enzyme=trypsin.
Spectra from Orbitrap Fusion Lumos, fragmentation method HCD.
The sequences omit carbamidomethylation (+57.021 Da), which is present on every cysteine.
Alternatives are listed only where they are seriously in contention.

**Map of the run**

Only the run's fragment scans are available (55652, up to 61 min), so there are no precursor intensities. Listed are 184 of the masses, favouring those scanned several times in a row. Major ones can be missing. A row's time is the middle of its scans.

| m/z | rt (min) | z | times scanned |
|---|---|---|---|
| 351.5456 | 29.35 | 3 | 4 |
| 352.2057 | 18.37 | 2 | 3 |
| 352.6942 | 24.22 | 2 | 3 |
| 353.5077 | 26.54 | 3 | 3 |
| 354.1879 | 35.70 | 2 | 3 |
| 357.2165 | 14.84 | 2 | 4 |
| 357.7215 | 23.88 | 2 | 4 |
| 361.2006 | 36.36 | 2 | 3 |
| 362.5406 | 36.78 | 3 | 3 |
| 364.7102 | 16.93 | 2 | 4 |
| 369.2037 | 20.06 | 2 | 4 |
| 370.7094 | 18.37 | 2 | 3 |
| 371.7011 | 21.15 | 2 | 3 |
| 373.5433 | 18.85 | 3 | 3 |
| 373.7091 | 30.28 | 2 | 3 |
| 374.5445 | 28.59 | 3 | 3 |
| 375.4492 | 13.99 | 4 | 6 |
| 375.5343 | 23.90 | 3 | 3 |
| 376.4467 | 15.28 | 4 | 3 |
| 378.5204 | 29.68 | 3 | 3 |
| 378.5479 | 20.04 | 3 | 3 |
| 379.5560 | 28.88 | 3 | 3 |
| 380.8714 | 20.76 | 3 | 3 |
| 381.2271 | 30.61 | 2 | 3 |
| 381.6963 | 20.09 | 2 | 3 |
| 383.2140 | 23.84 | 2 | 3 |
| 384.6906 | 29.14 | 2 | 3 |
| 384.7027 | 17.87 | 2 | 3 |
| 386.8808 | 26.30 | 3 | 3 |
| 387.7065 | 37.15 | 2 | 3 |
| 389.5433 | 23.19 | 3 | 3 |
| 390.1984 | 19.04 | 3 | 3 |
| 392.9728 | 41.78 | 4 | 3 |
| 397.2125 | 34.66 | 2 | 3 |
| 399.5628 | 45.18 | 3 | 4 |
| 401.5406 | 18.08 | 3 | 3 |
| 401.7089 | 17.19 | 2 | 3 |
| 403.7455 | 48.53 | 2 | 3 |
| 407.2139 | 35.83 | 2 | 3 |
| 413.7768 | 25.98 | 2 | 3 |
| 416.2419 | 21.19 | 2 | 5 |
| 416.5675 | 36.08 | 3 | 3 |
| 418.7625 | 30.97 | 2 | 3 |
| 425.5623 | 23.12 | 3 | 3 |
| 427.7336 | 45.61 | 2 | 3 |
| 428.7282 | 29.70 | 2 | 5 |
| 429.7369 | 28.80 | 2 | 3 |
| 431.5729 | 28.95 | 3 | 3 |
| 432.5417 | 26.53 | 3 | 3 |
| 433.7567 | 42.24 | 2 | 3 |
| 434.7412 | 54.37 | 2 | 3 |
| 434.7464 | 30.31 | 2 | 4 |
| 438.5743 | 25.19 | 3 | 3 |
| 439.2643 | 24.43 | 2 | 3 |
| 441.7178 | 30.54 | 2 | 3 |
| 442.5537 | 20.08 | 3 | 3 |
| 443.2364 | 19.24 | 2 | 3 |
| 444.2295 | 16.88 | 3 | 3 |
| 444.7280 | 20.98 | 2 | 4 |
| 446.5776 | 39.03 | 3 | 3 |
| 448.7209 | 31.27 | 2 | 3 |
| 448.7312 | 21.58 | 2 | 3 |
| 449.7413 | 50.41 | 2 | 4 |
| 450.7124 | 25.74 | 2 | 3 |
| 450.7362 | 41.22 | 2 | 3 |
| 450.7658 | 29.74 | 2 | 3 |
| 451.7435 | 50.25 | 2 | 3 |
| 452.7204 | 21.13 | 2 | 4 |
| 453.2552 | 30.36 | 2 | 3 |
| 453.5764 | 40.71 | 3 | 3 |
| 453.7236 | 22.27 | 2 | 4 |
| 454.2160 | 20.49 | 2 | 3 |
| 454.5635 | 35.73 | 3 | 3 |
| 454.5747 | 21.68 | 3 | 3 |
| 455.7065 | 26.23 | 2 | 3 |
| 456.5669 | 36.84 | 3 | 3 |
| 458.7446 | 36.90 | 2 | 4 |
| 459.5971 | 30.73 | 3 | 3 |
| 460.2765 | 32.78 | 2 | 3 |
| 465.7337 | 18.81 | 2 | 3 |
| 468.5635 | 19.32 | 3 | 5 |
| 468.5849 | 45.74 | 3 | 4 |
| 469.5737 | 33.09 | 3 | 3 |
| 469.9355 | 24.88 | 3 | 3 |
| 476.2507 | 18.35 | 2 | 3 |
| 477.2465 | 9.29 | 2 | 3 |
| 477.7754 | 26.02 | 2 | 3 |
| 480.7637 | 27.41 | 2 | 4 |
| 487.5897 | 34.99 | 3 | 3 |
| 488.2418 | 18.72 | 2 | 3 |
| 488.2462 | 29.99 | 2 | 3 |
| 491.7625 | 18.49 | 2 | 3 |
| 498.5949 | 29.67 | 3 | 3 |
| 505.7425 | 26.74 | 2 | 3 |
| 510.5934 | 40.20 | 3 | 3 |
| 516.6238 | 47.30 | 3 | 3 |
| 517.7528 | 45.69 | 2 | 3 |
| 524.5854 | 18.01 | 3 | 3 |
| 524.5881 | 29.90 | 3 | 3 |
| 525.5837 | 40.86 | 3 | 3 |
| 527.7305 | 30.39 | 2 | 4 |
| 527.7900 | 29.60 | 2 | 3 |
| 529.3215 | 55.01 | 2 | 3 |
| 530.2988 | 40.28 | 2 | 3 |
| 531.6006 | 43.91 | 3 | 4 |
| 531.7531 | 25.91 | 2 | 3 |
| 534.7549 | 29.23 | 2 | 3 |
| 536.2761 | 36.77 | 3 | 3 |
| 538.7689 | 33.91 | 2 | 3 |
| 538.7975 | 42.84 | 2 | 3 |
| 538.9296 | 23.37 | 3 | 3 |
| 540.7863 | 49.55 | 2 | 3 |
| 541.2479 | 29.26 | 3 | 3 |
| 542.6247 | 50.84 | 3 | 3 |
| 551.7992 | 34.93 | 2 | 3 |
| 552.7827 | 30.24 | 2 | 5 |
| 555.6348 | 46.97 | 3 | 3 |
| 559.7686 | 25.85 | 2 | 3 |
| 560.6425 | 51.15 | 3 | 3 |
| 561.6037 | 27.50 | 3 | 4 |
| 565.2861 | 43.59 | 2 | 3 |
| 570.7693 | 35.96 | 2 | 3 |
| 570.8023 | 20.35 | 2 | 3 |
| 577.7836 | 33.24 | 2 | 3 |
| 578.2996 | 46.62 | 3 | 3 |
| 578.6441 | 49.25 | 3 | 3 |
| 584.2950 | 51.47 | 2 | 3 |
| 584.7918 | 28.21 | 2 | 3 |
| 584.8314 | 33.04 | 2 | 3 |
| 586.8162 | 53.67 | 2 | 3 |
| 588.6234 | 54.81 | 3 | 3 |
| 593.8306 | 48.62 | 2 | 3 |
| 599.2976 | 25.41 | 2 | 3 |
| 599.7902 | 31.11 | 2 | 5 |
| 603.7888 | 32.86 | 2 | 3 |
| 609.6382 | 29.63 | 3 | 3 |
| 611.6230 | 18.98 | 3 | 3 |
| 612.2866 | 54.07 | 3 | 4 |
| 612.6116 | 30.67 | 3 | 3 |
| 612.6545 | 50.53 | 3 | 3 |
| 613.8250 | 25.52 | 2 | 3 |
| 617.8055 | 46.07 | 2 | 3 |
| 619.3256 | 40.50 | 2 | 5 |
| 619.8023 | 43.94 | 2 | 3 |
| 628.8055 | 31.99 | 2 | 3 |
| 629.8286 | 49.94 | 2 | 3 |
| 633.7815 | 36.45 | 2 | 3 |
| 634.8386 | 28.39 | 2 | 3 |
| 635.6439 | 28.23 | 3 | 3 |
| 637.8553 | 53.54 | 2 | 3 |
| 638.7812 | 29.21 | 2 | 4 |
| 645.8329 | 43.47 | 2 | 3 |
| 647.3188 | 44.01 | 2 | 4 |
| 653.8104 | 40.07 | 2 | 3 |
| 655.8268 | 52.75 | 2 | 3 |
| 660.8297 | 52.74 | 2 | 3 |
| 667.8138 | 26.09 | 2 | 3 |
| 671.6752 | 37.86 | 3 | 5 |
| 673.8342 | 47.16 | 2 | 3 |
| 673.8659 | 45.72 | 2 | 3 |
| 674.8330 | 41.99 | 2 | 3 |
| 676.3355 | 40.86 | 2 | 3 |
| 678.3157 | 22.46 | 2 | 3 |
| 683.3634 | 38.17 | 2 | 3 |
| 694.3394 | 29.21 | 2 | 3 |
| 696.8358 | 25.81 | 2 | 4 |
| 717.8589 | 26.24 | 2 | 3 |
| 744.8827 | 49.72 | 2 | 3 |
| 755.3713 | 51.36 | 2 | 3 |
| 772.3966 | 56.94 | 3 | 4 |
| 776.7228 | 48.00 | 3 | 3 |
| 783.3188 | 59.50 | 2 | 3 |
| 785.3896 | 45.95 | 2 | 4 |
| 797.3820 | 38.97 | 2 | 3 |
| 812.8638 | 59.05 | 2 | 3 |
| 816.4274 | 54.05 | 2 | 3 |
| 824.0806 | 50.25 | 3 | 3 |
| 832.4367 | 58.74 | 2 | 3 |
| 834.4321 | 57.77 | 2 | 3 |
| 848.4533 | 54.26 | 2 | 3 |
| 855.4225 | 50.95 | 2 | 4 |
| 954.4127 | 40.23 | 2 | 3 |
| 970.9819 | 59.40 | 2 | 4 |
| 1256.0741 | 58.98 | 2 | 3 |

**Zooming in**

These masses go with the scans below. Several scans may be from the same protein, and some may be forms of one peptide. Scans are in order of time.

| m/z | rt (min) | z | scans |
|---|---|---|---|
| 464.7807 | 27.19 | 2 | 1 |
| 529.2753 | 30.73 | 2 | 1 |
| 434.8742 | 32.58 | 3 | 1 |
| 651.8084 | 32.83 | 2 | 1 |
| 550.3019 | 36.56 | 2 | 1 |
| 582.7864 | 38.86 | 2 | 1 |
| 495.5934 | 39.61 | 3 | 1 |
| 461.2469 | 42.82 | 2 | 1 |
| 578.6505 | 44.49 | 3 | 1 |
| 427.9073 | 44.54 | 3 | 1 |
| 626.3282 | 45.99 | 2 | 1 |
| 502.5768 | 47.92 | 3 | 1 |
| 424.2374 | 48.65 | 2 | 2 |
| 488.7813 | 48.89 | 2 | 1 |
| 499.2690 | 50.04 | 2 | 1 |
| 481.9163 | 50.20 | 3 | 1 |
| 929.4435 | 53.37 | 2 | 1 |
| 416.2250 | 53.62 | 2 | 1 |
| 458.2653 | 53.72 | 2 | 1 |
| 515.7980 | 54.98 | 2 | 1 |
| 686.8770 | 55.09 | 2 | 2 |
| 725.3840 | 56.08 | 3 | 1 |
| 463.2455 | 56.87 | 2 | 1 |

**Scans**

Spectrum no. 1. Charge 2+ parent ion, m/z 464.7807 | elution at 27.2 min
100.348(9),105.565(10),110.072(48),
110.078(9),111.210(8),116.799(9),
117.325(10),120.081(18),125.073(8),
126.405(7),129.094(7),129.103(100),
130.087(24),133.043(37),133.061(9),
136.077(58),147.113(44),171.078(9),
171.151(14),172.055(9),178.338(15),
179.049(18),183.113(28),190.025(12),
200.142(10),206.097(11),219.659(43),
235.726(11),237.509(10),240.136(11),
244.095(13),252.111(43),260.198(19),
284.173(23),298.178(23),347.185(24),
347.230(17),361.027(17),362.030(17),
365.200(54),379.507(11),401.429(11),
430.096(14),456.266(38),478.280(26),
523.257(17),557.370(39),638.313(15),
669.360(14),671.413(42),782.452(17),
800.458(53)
Best hit: KENPLSLK
Probability correct: 0.99
Alternative assignments: -
Interpreted peaks: y1-H2O (129.10), y1-NH3 (130.09), y1 (147.11), b2-H2O (240.14), y2 (260.20), internal PLS (298.18), y3 (347.23), parent-NH3²⁺ (456.27), y5 (557.37), b6 (669.36), y6 (671.41), b7 (782.45), y7 (800.46)

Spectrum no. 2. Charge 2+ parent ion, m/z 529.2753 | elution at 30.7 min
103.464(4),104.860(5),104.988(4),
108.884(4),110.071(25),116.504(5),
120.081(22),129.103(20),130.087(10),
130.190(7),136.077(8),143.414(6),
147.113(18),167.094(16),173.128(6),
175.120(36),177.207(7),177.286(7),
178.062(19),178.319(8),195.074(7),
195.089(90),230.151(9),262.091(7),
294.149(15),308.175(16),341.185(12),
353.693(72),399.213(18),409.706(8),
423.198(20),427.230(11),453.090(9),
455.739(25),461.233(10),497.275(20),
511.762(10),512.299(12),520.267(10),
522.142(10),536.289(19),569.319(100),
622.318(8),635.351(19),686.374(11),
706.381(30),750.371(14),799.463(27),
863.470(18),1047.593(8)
Best hit: GHIDLVEM(ox)K
Probability correct: 0.99
Alternative assignments: -
Interpreted peaks: immonium H (110.07), y1-H2O (129.10), y1-NH3 (130.09), y1 (147.11), a2 (167.09), b2 (195.09), y2-CH4SO (230.15), y2 (294.15), b3 (308.18), b4 (423.20), parent-CH4SO²⁺ (497.28), parent-H2O²⁺ (520.27), b5 (536.29), b6 (635.35), y6-CH4SO (686.37), y6 (750.37), y7-CH4SO (799.46), y7 (863.47)

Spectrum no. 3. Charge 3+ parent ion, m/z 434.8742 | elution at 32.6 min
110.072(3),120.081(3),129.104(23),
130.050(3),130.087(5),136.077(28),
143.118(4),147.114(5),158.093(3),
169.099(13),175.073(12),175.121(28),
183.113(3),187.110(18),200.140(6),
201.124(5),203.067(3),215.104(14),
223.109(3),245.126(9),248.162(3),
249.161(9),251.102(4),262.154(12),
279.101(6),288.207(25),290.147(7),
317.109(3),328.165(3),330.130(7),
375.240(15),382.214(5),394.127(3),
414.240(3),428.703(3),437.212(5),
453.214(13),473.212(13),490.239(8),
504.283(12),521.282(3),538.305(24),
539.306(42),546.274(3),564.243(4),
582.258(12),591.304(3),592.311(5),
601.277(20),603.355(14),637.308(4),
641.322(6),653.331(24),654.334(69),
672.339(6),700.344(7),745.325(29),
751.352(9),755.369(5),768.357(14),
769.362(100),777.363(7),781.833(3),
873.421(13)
Best hit: DSNIKYEYDR
Probability correct: 0.99
Alternative assignments: -
Interpreted peaks: immonium Y (136.08), y1-NH3 (158.09), a2 (175.07), y1 (175.12), b2 (203.07), y2 (290.15), b3 (317.11), y6-NH3²⁺ (428.70), y6²⁺ (437.21), y3 (453.21), y4-H2O (564.24), y4 (582.26), y5 (745.33), y6 (873.42)
Probable second peptide in the scan: VDDYISR (2+, m/z 434.22): b2 (215.10), y2 (262.15), b3 (330.13), y3 (375.24), y4 (538.31), y5 (653.33), y6 (768.36)

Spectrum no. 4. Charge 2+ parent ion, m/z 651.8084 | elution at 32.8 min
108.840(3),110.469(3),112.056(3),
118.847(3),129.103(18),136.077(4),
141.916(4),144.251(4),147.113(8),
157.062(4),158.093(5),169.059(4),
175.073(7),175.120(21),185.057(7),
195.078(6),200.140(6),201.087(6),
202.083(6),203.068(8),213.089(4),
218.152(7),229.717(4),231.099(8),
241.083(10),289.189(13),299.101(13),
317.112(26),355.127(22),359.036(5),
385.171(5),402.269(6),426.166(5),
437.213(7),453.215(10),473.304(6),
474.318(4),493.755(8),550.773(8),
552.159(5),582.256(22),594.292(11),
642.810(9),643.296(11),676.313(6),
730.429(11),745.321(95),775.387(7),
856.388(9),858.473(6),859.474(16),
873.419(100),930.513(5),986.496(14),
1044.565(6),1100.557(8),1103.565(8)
The same neutral mass as scan 3, at another charge and at about the same time. Shared peaks include scan 3's b2, b3, y1, y3, y4, y5, y6 and y6²⁺.
Best hit: DSNIKYEYDR
Probability correct: 0.99
Alternative assignments: -
Interpreted peaks: immonium Y (136.08), y1-NH3 (158.09), a2 (175.07), y1 (175.12), b2-H2O (185.06), internal SN (202.08), b2 (203.07), b3-H2O (299.10), b3 (317.11), y6²⁺ (437.21), y3 (453.22), y7²⁺ (493.76), y8²⁺ (550.77), y4 (582.26), y9²⁺ (594.29), parent-NH3²⁺ (643.30), y5 (745.32), y6-NH3 (856.39), y6 (873.42), y7 (986.50), y8 (1100.56)

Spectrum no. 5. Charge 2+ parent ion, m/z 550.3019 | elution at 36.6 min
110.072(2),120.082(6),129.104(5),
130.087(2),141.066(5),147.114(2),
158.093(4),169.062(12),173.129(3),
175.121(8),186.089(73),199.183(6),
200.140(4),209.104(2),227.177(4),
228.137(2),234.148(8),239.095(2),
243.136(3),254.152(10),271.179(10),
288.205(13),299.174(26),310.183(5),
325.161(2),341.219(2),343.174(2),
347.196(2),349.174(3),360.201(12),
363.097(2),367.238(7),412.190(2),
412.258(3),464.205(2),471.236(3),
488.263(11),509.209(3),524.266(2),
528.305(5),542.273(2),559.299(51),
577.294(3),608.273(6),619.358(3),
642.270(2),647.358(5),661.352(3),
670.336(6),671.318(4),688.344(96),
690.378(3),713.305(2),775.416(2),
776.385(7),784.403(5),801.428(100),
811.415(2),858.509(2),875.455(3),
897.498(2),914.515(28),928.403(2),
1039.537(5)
Best hit: ANILEAQGQR
Probability correct: 0.99
Alternative assignments: -
Interpreted peaks: a2 (158.09), b2-NH3 (169.06), y1 (175.12), b2 (186.09), internal IL-CO (199.18), internal NI-CO (200.14), internal IL (227.18), internal NI (228.14), internal LE (243.14), a3 (271.18), b3 (299.17), internal NIL (341.22), y3-NH3 (343.17), y3 (360.20), b4 (412.26), y4-NH3 (471.24), y4 (488.26), y5-NH3 (542.27), y5 (559.30), y6-H2O (670.34), y6-NH3 (671.32), y6 (688.34), y7-NH3 (784.40), y7 (801.43), y8 (914.52)

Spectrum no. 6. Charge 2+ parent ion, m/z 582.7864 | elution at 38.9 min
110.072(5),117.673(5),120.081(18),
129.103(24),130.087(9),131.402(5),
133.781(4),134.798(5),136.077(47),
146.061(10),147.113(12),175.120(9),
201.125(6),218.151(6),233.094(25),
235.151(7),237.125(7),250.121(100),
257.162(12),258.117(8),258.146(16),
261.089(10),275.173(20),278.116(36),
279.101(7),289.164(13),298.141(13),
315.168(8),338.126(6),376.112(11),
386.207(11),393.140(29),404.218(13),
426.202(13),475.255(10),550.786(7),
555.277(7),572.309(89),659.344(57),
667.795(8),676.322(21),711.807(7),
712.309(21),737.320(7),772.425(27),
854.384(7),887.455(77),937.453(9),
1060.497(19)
Best hit: NYDLSPAEQK
Probability correct: 0.99
Alternative assignments: -
Interpreted peaks: y1-H2O (129.10), y1-NH3 (130.09), immonium Y (136.08), y1 (147.11), internal LS (201.13), a2 (250.12), y2-H2O (257.16), y2-NH3 (258.15), b2-NH3 (261.09), y2 (275.17), b2 (278.12), internal YD (279.10), internal PAE (298.14), y3-H2O (386.21), b3 (393.14), y3 (404.22), internal PAEQ (426.20), y4 (475.26), y5-NH3 (555.28), y5 (572.31), y6 (659.34), y7 (772.43), y8 (887.46)

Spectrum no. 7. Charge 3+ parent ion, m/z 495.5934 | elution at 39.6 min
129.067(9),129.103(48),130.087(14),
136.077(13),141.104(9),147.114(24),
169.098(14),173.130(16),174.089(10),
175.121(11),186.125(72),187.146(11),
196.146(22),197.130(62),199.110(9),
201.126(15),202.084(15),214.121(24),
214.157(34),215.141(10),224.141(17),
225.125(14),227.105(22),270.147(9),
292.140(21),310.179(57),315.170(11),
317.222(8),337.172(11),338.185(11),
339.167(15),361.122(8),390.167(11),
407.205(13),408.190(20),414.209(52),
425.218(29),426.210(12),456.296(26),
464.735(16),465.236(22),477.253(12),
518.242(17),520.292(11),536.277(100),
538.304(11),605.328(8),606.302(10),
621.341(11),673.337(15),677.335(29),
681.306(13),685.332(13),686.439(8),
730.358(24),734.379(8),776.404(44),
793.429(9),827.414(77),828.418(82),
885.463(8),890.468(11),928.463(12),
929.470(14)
Best hit: QLNSLTPGHPEYK isolated at M+1
Probability correct: 0.99
Alternative assignments: -
Interpreted peaks: y1-H2O (129.10), y1-NH3 (130.09), immonium Y (136.08), y1 (147.11), a2 (214.16), b2-H2O (224.14), b2-NH3 (225.13), y2 (310.18), internal LNS (315.17), y5²⁺ (337.17), b3-H2O (338.19), b3-NH3 (339.17), internal PEY (390.17), y7²⁺ (414.21), b4-H2O (425.22), y8²⁺ (464.74), y8²⁺+i (465.24), internal PGHPE (518.24), y4 (536.28), b5-H2O (538.30), y5 (673.34), internal PGHPEY (681.31), y6 (730.36), b8-H2O (793.43), y7 (827.41), y7+i (828.42), y8 (928.46), y8+i (929.47)

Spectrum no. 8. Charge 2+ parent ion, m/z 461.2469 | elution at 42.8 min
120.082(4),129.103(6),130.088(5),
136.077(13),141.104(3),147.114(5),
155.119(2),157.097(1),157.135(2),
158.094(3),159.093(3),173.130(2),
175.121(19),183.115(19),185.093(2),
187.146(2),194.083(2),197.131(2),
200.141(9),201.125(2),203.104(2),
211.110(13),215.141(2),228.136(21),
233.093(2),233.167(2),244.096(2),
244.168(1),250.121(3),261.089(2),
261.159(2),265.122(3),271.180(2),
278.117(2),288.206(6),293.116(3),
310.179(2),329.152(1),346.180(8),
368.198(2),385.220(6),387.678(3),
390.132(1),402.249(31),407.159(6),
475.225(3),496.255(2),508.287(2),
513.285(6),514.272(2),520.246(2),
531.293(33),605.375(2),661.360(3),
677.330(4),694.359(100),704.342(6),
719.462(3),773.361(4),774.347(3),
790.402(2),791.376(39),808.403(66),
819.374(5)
Best hit: LNYENLR
Probability correct: 0.99
Alternative assignments: -
Interpreted peaks: immonium Y (136.08), y1-NH3 (158.09), y1 (175.12), a2 (200.14), b2-NH3 (211.11), b2 (228.14), internal EN (244.10), internal NY-CO (250.12), internal YE-CO (265.12), y2-NH3 (271.18), internal NY (278.12), y2 (288.21), internal YE (293.12), y3-NH3 (385.22), y3 (402.25), internal NYE (407.16), y4-H2O (513.29), b4 (520.25), y4 (531.29), y5-NH3 (677.33), y5 (694.36), y6-NH3 (791.38), y6 (808.40)

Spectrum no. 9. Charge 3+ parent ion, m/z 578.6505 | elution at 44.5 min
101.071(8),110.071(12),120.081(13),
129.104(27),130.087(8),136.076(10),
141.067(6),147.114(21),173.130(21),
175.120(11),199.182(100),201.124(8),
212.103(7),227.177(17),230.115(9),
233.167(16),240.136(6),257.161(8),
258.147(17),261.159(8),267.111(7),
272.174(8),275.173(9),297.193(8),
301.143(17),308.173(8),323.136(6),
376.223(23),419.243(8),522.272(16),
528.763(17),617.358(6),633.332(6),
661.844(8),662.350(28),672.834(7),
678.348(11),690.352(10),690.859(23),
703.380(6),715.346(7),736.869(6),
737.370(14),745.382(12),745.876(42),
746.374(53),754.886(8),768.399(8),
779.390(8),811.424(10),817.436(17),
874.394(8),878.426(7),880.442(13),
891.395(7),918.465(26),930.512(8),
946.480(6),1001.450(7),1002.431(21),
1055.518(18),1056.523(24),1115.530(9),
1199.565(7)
Best hit: LIQGPGIHGEDQITQK
Probability correct: 0.99
Alternative assignments: -
Interpreted peaks: immonium Q (101.07), immonium H (110.07), y1-H2O (129.10), y1-NH3 (130.09), y1 (147.11), a2 (199.18), internal GPG (212.10), b2 (227.18), y2-H2O (257.16), y2-NH3 (258.15), y2 (275.17), internal GIH (308.17), y3 (376.22), y12²⁺ (661.84), y13²⁺ (690.35), y14-H2O²⁺ (745.38), y14-NH3²⁺ (745.88), y14-NH3²⁺+i (746.37), y8 (918.47), y9 (1055.52)

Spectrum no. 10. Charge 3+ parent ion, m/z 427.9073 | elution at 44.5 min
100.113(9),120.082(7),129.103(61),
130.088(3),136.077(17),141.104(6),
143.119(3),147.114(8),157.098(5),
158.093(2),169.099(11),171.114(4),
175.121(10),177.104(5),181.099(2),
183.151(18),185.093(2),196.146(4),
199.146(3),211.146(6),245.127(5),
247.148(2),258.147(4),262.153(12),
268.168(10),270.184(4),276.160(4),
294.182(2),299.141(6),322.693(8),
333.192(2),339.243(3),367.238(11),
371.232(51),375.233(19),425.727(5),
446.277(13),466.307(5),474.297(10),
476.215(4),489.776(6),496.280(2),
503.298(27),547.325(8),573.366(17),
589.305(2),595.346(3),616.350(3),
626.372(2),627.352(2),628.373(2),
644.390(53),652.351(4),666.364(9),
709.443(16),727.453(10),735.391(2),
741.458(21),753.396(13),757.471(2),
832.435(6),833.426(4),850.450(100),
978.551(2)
Best hit: VGFKPSYGAISR
Probability correct: 0.99
Alternative assignments: -
Interpreted peaks: immonium F (120.08), a2 (129.10), immonium Y (136.08), b2 (157.10), y1-NH3 (158.09), y1 (175.12), internal PS (185.09), y2-NH3 (245.13), y2 (262.15), internal GFK (333.19), y8²⁺ (425.73), y4 (446.28), internal PSYGA (476.22), y9²⁺ (489.78), y5 (503.30), internal PSYGAI (589.31), b6 (616.35), y6 (666.36), y7-H2O (735.39), y7 (753.40), y8-H2O (832.44), y8-NH3 (833.43), y8 (850.45), y9 (978.55)

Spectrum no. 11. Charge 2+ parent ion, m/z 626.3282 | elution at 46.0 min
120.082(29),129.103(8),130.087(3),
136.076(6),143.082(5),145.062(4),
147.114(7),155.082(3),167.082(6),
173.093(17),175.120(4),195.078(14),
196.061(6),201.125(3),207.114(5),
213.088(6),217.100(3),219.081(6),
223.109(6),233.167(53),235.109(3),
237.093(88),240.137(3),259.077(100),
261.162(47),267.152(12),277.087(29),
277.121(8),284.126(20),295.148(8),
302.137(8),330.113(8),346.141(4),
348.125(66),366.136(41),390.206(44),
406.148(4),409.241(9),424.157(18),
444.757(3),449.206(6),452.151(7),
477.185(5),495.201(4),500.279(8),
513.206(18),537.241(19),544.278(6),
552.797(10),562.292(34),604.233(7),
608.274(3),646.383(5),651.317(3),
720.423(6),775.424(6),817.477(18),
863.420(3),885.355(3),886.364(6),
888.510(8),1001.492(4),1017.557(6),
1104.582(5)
Best hit: FSELEKQ(deam)LEK
Probability correct: 0.85
Alternative assignments: anything else (confidence 0.15)
Interpreted peaks: immonium F (120.08), y1-H2O (129.10), y1-NH3 (130.09), y1 (147.11), a2 (207.11), b2-H2O (217.10), b2 (235.11), b3-H2O (346.14), y7²⁺ (444.76), y4-H2O (500.28), b9-H2O²⁺ (544.28), y9²⁺ (552.80), y5 (646.38), y6 (775.42), b7 (863.42), y7 (888.51), y8 (1017.56), y9 (1104.58)

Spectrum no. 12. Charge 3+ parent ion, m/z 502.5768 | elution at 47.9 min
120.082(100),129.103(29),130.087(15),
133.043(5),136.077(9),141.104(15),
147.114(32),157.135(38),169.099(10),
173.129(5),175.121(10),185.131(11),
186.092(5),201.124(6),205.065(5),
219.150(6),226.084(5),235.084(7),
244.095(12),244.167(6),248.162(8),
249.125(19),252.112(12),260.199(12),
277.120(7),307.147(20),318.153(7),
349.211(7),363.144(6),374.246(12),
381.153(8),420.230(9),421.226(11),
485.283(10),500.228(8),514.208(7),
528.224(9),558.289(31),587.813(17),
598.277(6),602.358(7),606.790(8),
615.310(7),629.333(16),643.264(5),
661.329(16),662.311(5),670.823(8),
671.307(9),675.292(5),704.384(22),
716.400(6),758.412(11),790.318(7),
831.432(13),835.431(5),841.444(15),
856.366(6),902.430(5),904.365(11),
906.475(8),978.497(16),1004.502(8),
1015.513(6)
Best hit: FENHFDNVENLK
Probability correct: 0.99
Alternative assignments: -
Interpreted peaks: immonium F (120.08), y1-H2O (129.10), y1-NH3 (130.09), y1 (147.11), internal EN-H2O (226.08), internal EN (244.10), a2 (249.13), internal NH (252.11), y2 (260.20), b2 (277.12), internal ENH-H2O (363.14), y3 (374.25), internal ENH (381.15), y4-H2O (485.28), a4 (500.23), internal NHFD (514.21), b4 (528.22), y9²⁺ (558.29), y5 (602.36), y10-NH3²⁺ (606.79), y10²⁺ (615.31), y11-H2O²⁺ (670.82), b11-H2O²⁺ (671.31), b5 (675.29), y6 (716.40), b6 (790.32), y7 (831.43), b7 (904.37), y8 (978.50)
Probable second peptide in the scan: ALM(ox)GLYHGQVLCK (3+, m/z 502.59): b2 (185.13), y2 (307.15), y3 (420.23), y6 (704.38), y7 (841.44), y8 (1004.50)

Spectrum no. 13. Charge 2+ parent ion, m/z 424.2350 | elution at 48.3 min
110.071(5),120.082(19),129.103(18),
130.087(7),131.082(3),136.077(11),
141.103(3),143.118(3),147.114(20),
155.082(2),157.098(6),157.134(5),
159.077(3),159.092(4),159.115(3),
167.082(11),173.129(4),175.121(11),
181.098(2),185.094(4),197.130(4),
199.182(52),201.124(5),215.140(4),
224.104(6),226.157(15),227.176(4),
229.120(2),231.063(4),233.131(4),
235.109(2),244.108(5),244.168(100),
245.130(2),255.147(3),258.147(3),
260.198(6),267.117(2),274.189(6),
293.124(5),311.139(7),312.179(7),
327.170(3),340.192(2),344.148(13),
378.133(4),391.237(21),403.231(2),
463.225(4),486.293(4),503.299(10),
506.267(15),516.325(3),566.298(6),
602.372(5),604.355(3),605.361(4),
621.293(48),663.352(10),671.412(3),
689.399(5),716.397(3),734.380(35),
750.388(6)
Best hit: IIDDFPK
Probability correct: 0.99
Alternative assignments: -
Interpreted peaks: immonium F (120.08), y1-H2O (129.10), y1-NH3 (130.09), y1 (147.11), a2 (199.18), internal ID-CO (201.12), y2-H2O (226.16), b2 (227.18), internal ID (229.12), internal DD (231.06), y2 (244.17), internal FP (245.13), internal IDD (344.15), internal DDF (378.13), y3 (391.24), y4 (506.27), y5 (621.29), y6 (734.38)

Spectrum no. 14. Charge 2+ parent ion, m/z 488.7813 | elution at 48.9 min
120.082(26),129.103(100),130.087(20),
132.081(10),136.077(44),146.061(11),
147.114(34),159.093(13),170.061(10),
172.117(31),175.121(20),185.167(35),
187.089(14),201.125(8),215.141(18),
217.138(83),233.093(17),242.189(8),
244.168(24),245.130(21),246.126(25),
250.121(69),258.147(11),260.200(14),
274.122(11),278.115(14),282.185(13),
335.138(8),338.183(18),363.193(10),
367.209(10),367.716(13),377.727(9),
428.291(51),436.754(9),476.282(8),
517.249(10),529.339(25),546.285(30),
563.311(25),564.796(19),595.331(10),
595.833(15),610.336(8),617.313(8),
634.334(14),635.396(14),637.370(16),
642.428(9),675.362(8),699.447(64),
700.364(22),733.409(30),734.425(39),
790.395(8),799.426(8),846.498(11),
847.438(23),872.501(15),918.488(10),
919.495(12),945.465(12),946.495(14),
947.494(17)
Best hit: NYGITPALK
Probability correct: 0.99
Alternative assignments: -
Interpreted peaks: y1-H2O (129.10), y1-NH3 (130.09), immonium Y (136.08), y1 (147.11), y2-H2O (242.19), a2 (250.12), y2 (260.20), b2 (278.12), internal PAL (282.19), b3 (335.14), y4 (428.29), y5 (529.34), y6 (642.43), y7 (699.45)

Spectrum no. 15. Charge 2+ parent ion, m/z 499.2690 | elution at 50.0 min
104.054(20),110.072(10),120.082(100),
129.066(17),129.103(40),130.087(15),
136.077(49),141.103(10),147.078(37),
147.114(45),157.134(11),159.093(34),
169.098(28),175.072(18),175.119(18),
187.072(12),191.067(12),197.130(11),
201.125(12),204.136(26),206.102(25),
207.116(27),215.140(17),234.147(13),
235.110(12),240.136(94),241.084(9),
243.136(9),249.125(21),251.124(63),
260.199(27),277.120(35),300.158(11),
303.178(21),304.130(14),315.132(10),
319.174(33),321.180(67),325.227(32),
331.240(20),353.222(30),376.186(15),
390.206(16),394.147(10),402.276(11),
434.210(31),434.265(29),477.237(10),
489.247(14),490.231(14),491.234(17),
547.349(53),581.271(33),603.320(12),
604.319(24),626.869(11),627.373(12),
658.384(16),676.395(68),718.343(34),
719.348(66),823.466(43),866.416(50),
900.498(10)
Best hit: SSFEIISSK
Probability correct: 0.99
Alternative assignments: -
Interpreted peaks: immonium F (120.08), y1-H2O (129.10), y1-NH3 (130.09), a2 (147.08), y1 (147.11), b2 (175.07), y2 (234.15), b3-H2O (304.13), y3 (321.18), internal FEI (390.21), y4 (434.27), internal SFEI (477.24), y5 (547.35), y6-H2O (658.38), y6 (676.40), y7 (823.47)

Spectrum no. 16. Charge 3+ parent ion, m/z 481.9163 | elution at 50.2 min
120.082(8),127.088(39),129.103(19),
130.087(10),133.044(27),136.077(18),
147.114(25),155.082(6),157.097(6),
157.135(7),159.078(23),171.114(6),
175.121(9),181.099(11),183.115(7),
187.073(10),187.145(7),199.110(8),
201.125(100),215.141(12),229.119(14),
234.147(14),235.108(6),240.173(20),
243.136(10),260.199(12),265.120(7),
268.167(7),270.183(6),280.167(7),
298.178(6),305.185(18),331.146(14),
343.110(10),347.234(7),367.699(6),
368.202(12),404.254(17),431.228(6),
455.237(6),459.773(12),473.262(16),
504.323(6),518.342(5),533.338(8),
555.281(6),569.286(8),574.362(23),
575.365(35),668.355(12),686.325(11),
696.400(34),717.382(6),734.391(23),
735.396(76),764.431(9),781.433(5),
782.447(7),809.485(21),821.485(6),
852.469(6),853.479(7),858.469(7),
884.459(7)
Best hit: DALEYAIVNHNGK
Probability correct: 0.90
Alternative assignments: -
Interpreted peaks: y1-H2O (129.10), y1-NH3 (130.09), immonium Y (136.08), y1 (147.11), a2 (159.08), b2 (187.07), y4 (455.24), y5 (569.29), y6 (668.36), y7 (781.43), y8 (852.47)

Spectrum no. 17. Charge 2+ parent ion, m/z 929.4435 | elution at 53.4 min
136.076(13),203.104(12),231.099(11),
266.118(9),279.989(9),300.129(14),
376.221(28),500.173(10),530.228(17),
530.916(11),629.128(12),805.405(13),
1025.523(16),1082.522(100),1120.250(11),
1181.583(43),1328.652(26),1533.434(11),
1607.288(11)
Best hit: TENNAFVGGYSNDIAGTK
Probability correct: 0.90
Alternative assignments: -
Interpreted peaks: immonium Y (136.08), a2 (203.10), b2 (231.10), y4 (376.22), b5 (530.23), y8 (805.41), y11 (1082.52), y12 (1181.58), y13 (1328.65)

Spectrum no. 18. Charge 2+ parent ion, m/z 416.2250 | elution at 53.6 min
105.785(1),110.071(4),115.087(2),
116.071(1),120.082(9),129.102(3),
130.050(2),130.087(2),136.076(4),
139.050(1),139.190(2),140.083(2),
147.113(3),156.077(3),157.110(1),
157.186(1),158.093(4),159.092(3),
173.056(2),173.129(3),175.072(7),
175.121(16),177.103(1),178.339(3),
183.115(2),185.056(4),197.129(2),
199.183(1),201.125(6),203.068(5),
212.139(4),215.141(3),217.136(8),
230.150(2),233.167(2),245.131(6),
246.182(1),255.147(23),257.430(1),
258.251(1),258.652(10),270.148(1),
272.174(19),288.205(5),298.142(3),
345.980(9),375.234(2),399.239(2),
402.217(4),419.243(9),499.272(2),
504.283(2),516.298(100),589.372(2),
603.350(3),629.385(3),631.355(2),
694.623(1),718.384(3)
Best hit: DSIPFPR
Probability correct: 0.99
Alternative assignments: -
Interpreted peaks: immonium F (120.08), y1-H2O (157.11), y1-NH3 (158.09), internal SI-CO (173.13), a2 (175.07), y1 (175.12), internal SI-H2O (183.12), b2-H2O (185.06), internal SI (201.13), b2 (203.07), internal PF-CO (217.14), internal PF (245.13), y2-NH3 (255.15), y4²⁺ (258.65), y2 (272.17), b3-H2O (298.14), y3-NH3 (402.22), y3 (419.24), y4-NH3 (499.27), y4 (516.30), y5 (629.39)

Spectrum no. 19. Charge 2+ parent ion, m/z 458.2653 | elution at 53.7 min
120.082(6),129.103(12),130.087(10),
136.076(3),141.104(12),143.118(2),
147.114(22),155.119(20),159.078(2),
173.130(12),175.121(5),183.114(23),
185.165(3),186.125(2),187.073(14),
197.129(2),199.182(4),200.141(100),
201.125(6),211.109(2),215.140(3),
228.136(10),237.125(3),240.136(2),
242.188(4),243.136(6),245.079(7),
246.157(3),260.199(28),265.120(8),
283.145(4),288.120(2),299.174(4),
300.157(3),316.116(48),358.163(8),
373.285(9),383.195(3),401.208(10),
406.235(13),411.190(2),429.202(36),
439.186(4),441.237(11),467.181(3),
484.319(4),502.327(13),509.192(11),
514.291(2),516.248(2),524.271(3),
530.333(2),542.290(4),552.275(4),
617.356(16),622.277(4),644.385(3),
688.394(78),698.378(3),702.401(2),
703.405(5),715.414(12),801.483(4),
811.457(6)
Best hit: NIADEIIK
Probability correct: 0.99
Alternative assignments: -
Interpreted peaks: y1-H2O (129.10), y1-NH3 (130.09), y1 (147.11), internal AD-CO (159.08), internal AD (187.07), a2 (200.14), b2-NH3 (211.11), internal EI-CO (215.14), b2 (228.14), y2-H2O (242.19), internal EI (243.14), internal DE (245.08), y2 (260.20), b3 (299.17), internal IAD (300.16), internal ADE (316.12), internal DEI (358.16), y3 (373.29), internal IADE (429.20), y4-H2O (484.32), y4 (502.33), y5 (617.36), y6 (688.39), y7 (801.48)

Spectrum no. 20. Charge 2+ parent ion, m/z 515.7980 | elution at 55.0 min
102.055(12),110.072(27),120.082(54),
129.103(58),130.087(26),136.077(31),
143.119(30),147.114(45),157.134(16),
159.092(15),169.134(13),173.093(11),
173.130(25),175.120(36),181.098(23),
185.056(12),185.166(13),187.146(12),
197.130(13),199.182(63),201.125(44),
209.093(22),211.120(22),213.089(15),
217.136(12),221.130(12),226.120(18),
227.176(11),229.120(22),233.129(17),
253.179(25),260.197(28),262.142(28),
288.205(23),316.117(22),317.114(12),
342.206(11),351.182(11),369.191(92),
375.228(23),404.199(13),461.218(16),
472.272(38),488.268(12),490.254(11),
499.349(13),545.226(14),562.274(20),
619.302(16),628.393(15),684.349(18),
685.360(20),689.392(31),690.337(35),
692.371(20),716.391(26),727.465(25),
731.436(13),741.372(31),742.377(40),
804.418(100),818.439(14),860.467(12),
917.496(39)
Best hit: ILDINSDLK
Probability correct: 0.99
Alternative assignments: -
Interpreted peaks: y1-H2O (129.10), y1-NH3 (130.09), y1 (147.11), a2 (199.18), b2 (227.18), y2 (260.20), internal NSD (317.11), b3 (342.21), y3 (375.23), y6 (689.39), y7 (804.42), y8 (917.50)

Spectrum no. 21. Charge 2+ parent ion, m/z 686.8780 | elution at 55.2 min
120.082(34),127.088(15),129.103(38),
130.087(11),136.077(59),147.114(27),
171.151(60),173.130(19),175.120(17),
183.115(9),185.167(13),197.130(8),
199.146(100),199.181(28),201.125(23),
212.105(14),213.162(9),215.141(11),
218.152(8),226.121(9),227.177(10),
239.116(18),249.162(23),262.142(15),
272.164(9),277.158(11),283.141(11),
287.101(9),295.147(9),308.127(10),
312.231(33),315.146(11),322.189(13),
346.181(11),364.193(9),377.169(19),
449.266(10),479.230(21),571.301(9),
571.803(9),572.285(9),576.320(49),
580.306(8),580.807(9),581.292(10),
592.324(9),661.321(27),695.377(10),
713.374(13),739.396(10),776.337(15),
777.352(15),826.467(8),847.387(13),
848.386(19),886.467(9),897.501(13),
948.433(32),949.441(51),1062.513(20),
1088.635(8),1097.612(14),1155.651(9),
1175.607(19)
Best hit: VVLITADGNIDDK
Probability correct: 0.99
Alternative assignments: -
Interpreted peaks: y1-H2O (129.10), y1-NH3 (130.09), y1 (147.11), a2 (171.15), b2 (199.15), y2 (262.14), internal DGN (287.10), b3 (312.23), y3 (377.17), y6 (661.32), y8 (847.39), y9 (948.43)

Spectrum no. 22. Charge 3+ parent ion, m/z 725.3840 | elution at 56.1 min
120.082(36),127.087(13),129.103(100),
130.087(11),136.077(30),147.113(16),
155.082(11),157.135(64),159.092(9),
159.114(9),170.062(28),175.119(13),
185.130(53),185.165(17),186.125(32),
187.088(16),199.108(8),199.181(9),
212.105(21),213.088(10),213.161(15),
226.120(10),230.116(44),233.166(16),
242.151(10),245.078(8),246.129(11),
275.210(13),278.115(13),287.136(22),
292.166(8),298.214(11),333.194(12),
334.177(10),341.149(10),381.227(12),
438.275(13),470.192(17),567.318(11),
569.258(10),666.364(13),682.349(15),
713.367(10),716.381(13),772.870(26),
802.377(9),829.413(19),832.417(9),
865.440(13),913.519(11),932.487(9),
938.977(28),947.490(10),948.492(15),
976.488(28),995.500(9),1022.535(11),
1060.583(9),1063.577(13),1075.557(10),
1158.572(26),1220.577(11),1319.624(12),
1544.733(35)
Best hit: ALIFGKPQDEVFFDEYKK
Probability correct: 0.99
Alternative assignments: -
Interpreted peaks: immonium F (120.08), y1-H2O (129.10), y1-NH3 (130.09), immonium Y (136.08), y1 (147.11), a2 (157.14), b2 (185.13), y2 (275.21), b3 (298.21), internal FGK (333.19), internal PQD (341.15), y3 (438.28), internal PQDE (470.19), y4 (567.32), internal PQDEV (569.26), y5 (682.35), y12²⁺ (772.87), y6 (829.41), y14²⁺ (865.44), y15²⁺ (938.98), y7 (976.49), y16²⁺ (995.50), y8 (1075.56), y10 (1319.62), y12 (1544.73)

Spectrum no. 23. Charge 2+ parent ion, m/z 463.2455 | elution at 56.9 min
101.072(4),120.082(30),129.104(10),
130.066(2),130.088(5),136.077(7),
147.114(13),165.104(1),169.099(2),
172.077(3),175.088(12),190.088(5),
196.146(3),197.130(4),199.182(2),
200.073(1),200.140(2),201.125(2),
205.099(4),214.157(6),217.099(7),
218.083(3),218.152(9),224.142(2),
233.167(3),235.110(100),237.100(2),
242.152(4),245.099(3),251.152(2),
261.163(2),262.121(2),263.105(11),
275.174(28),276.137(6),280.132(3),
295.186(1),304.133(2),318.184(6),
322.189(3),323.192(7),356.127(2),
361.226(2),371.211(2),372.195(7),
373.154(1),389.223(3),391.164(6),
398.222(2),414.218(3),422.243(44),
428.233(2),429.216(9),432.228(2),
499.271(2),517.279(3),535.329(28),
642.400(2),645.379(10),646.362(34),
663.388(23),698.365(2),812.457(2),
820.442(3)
Best hit: DFQIFGAK
Probability correct: 0.99
Alternative assignments: -
Interpreted peaks: immonium Q (101.07), immonium F (120.08), y1-H2O (129.10), y1-NH3 (130.09), y1 (147.11), y2-H2O (200.14), y2-NH3 (201.13), internal FG (205.10), internal QI-CO (214.16), y2 (218.15), internal IF-CO (233.17), a2 (235.11), internal QI (242.15), internal IF (261.16), b2 (263.11), y3 (275.17), internal FQ (276.14), internal IFG (318.18), b3-H2O (373.15), internal FQI (389.22), b3 (391.16), y4 (422.24), y5 (535.33), y6-NH3 (646.36), y6 (663.39)

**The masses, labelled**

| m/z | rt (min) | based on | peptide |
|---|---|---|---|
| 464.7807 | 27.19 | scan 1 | KENPLSLK |
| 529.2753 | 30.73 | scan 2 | GHIDLVEM(ox)K |
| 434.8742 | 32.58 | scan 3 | DSNIKYEYDR |
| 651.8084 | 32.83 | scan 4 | DSNIKYEYDR |
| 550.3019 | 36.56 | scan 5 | ANILEAQGQR |
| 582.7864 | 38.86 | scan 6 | NYDLSPAEQK |
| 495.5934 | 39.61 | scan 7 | QLNSLTPGHPEYK isolated at M+1 |
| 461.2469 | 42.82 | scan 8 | LNYENLR |
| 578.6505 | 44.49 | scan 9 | LIQGPGIHGEDQITQK |
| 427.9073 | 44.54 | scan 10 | VGFKPSYGAISR |
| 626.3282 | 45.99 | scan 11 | FSELEKQ(deam)LEK |
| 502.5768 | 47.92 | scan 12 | FENHFDNVENLK |
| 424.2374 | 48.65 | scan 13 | IIDDFPK |
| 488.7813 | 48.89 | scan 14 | NYGITPALK |
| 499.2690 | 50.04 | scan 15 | SSFEIISSK |
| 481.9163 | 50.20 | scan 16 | DALEYAIVNHNGK |
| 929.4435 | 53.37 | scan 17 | TENNAFVGGYSNDIAGTK |
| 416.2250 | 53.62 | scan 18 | DSIPFPR |
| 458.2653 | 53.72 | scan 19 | NIADEIIK |
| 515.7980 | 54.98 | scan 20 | ILDINSDLK |
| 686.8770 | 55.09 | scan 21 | VVLITADGNIDDK |
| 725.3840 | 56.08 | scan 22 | ALIFGKPQDEVFFDEYKK |
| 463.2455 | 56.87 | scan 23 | DFQIFGAK |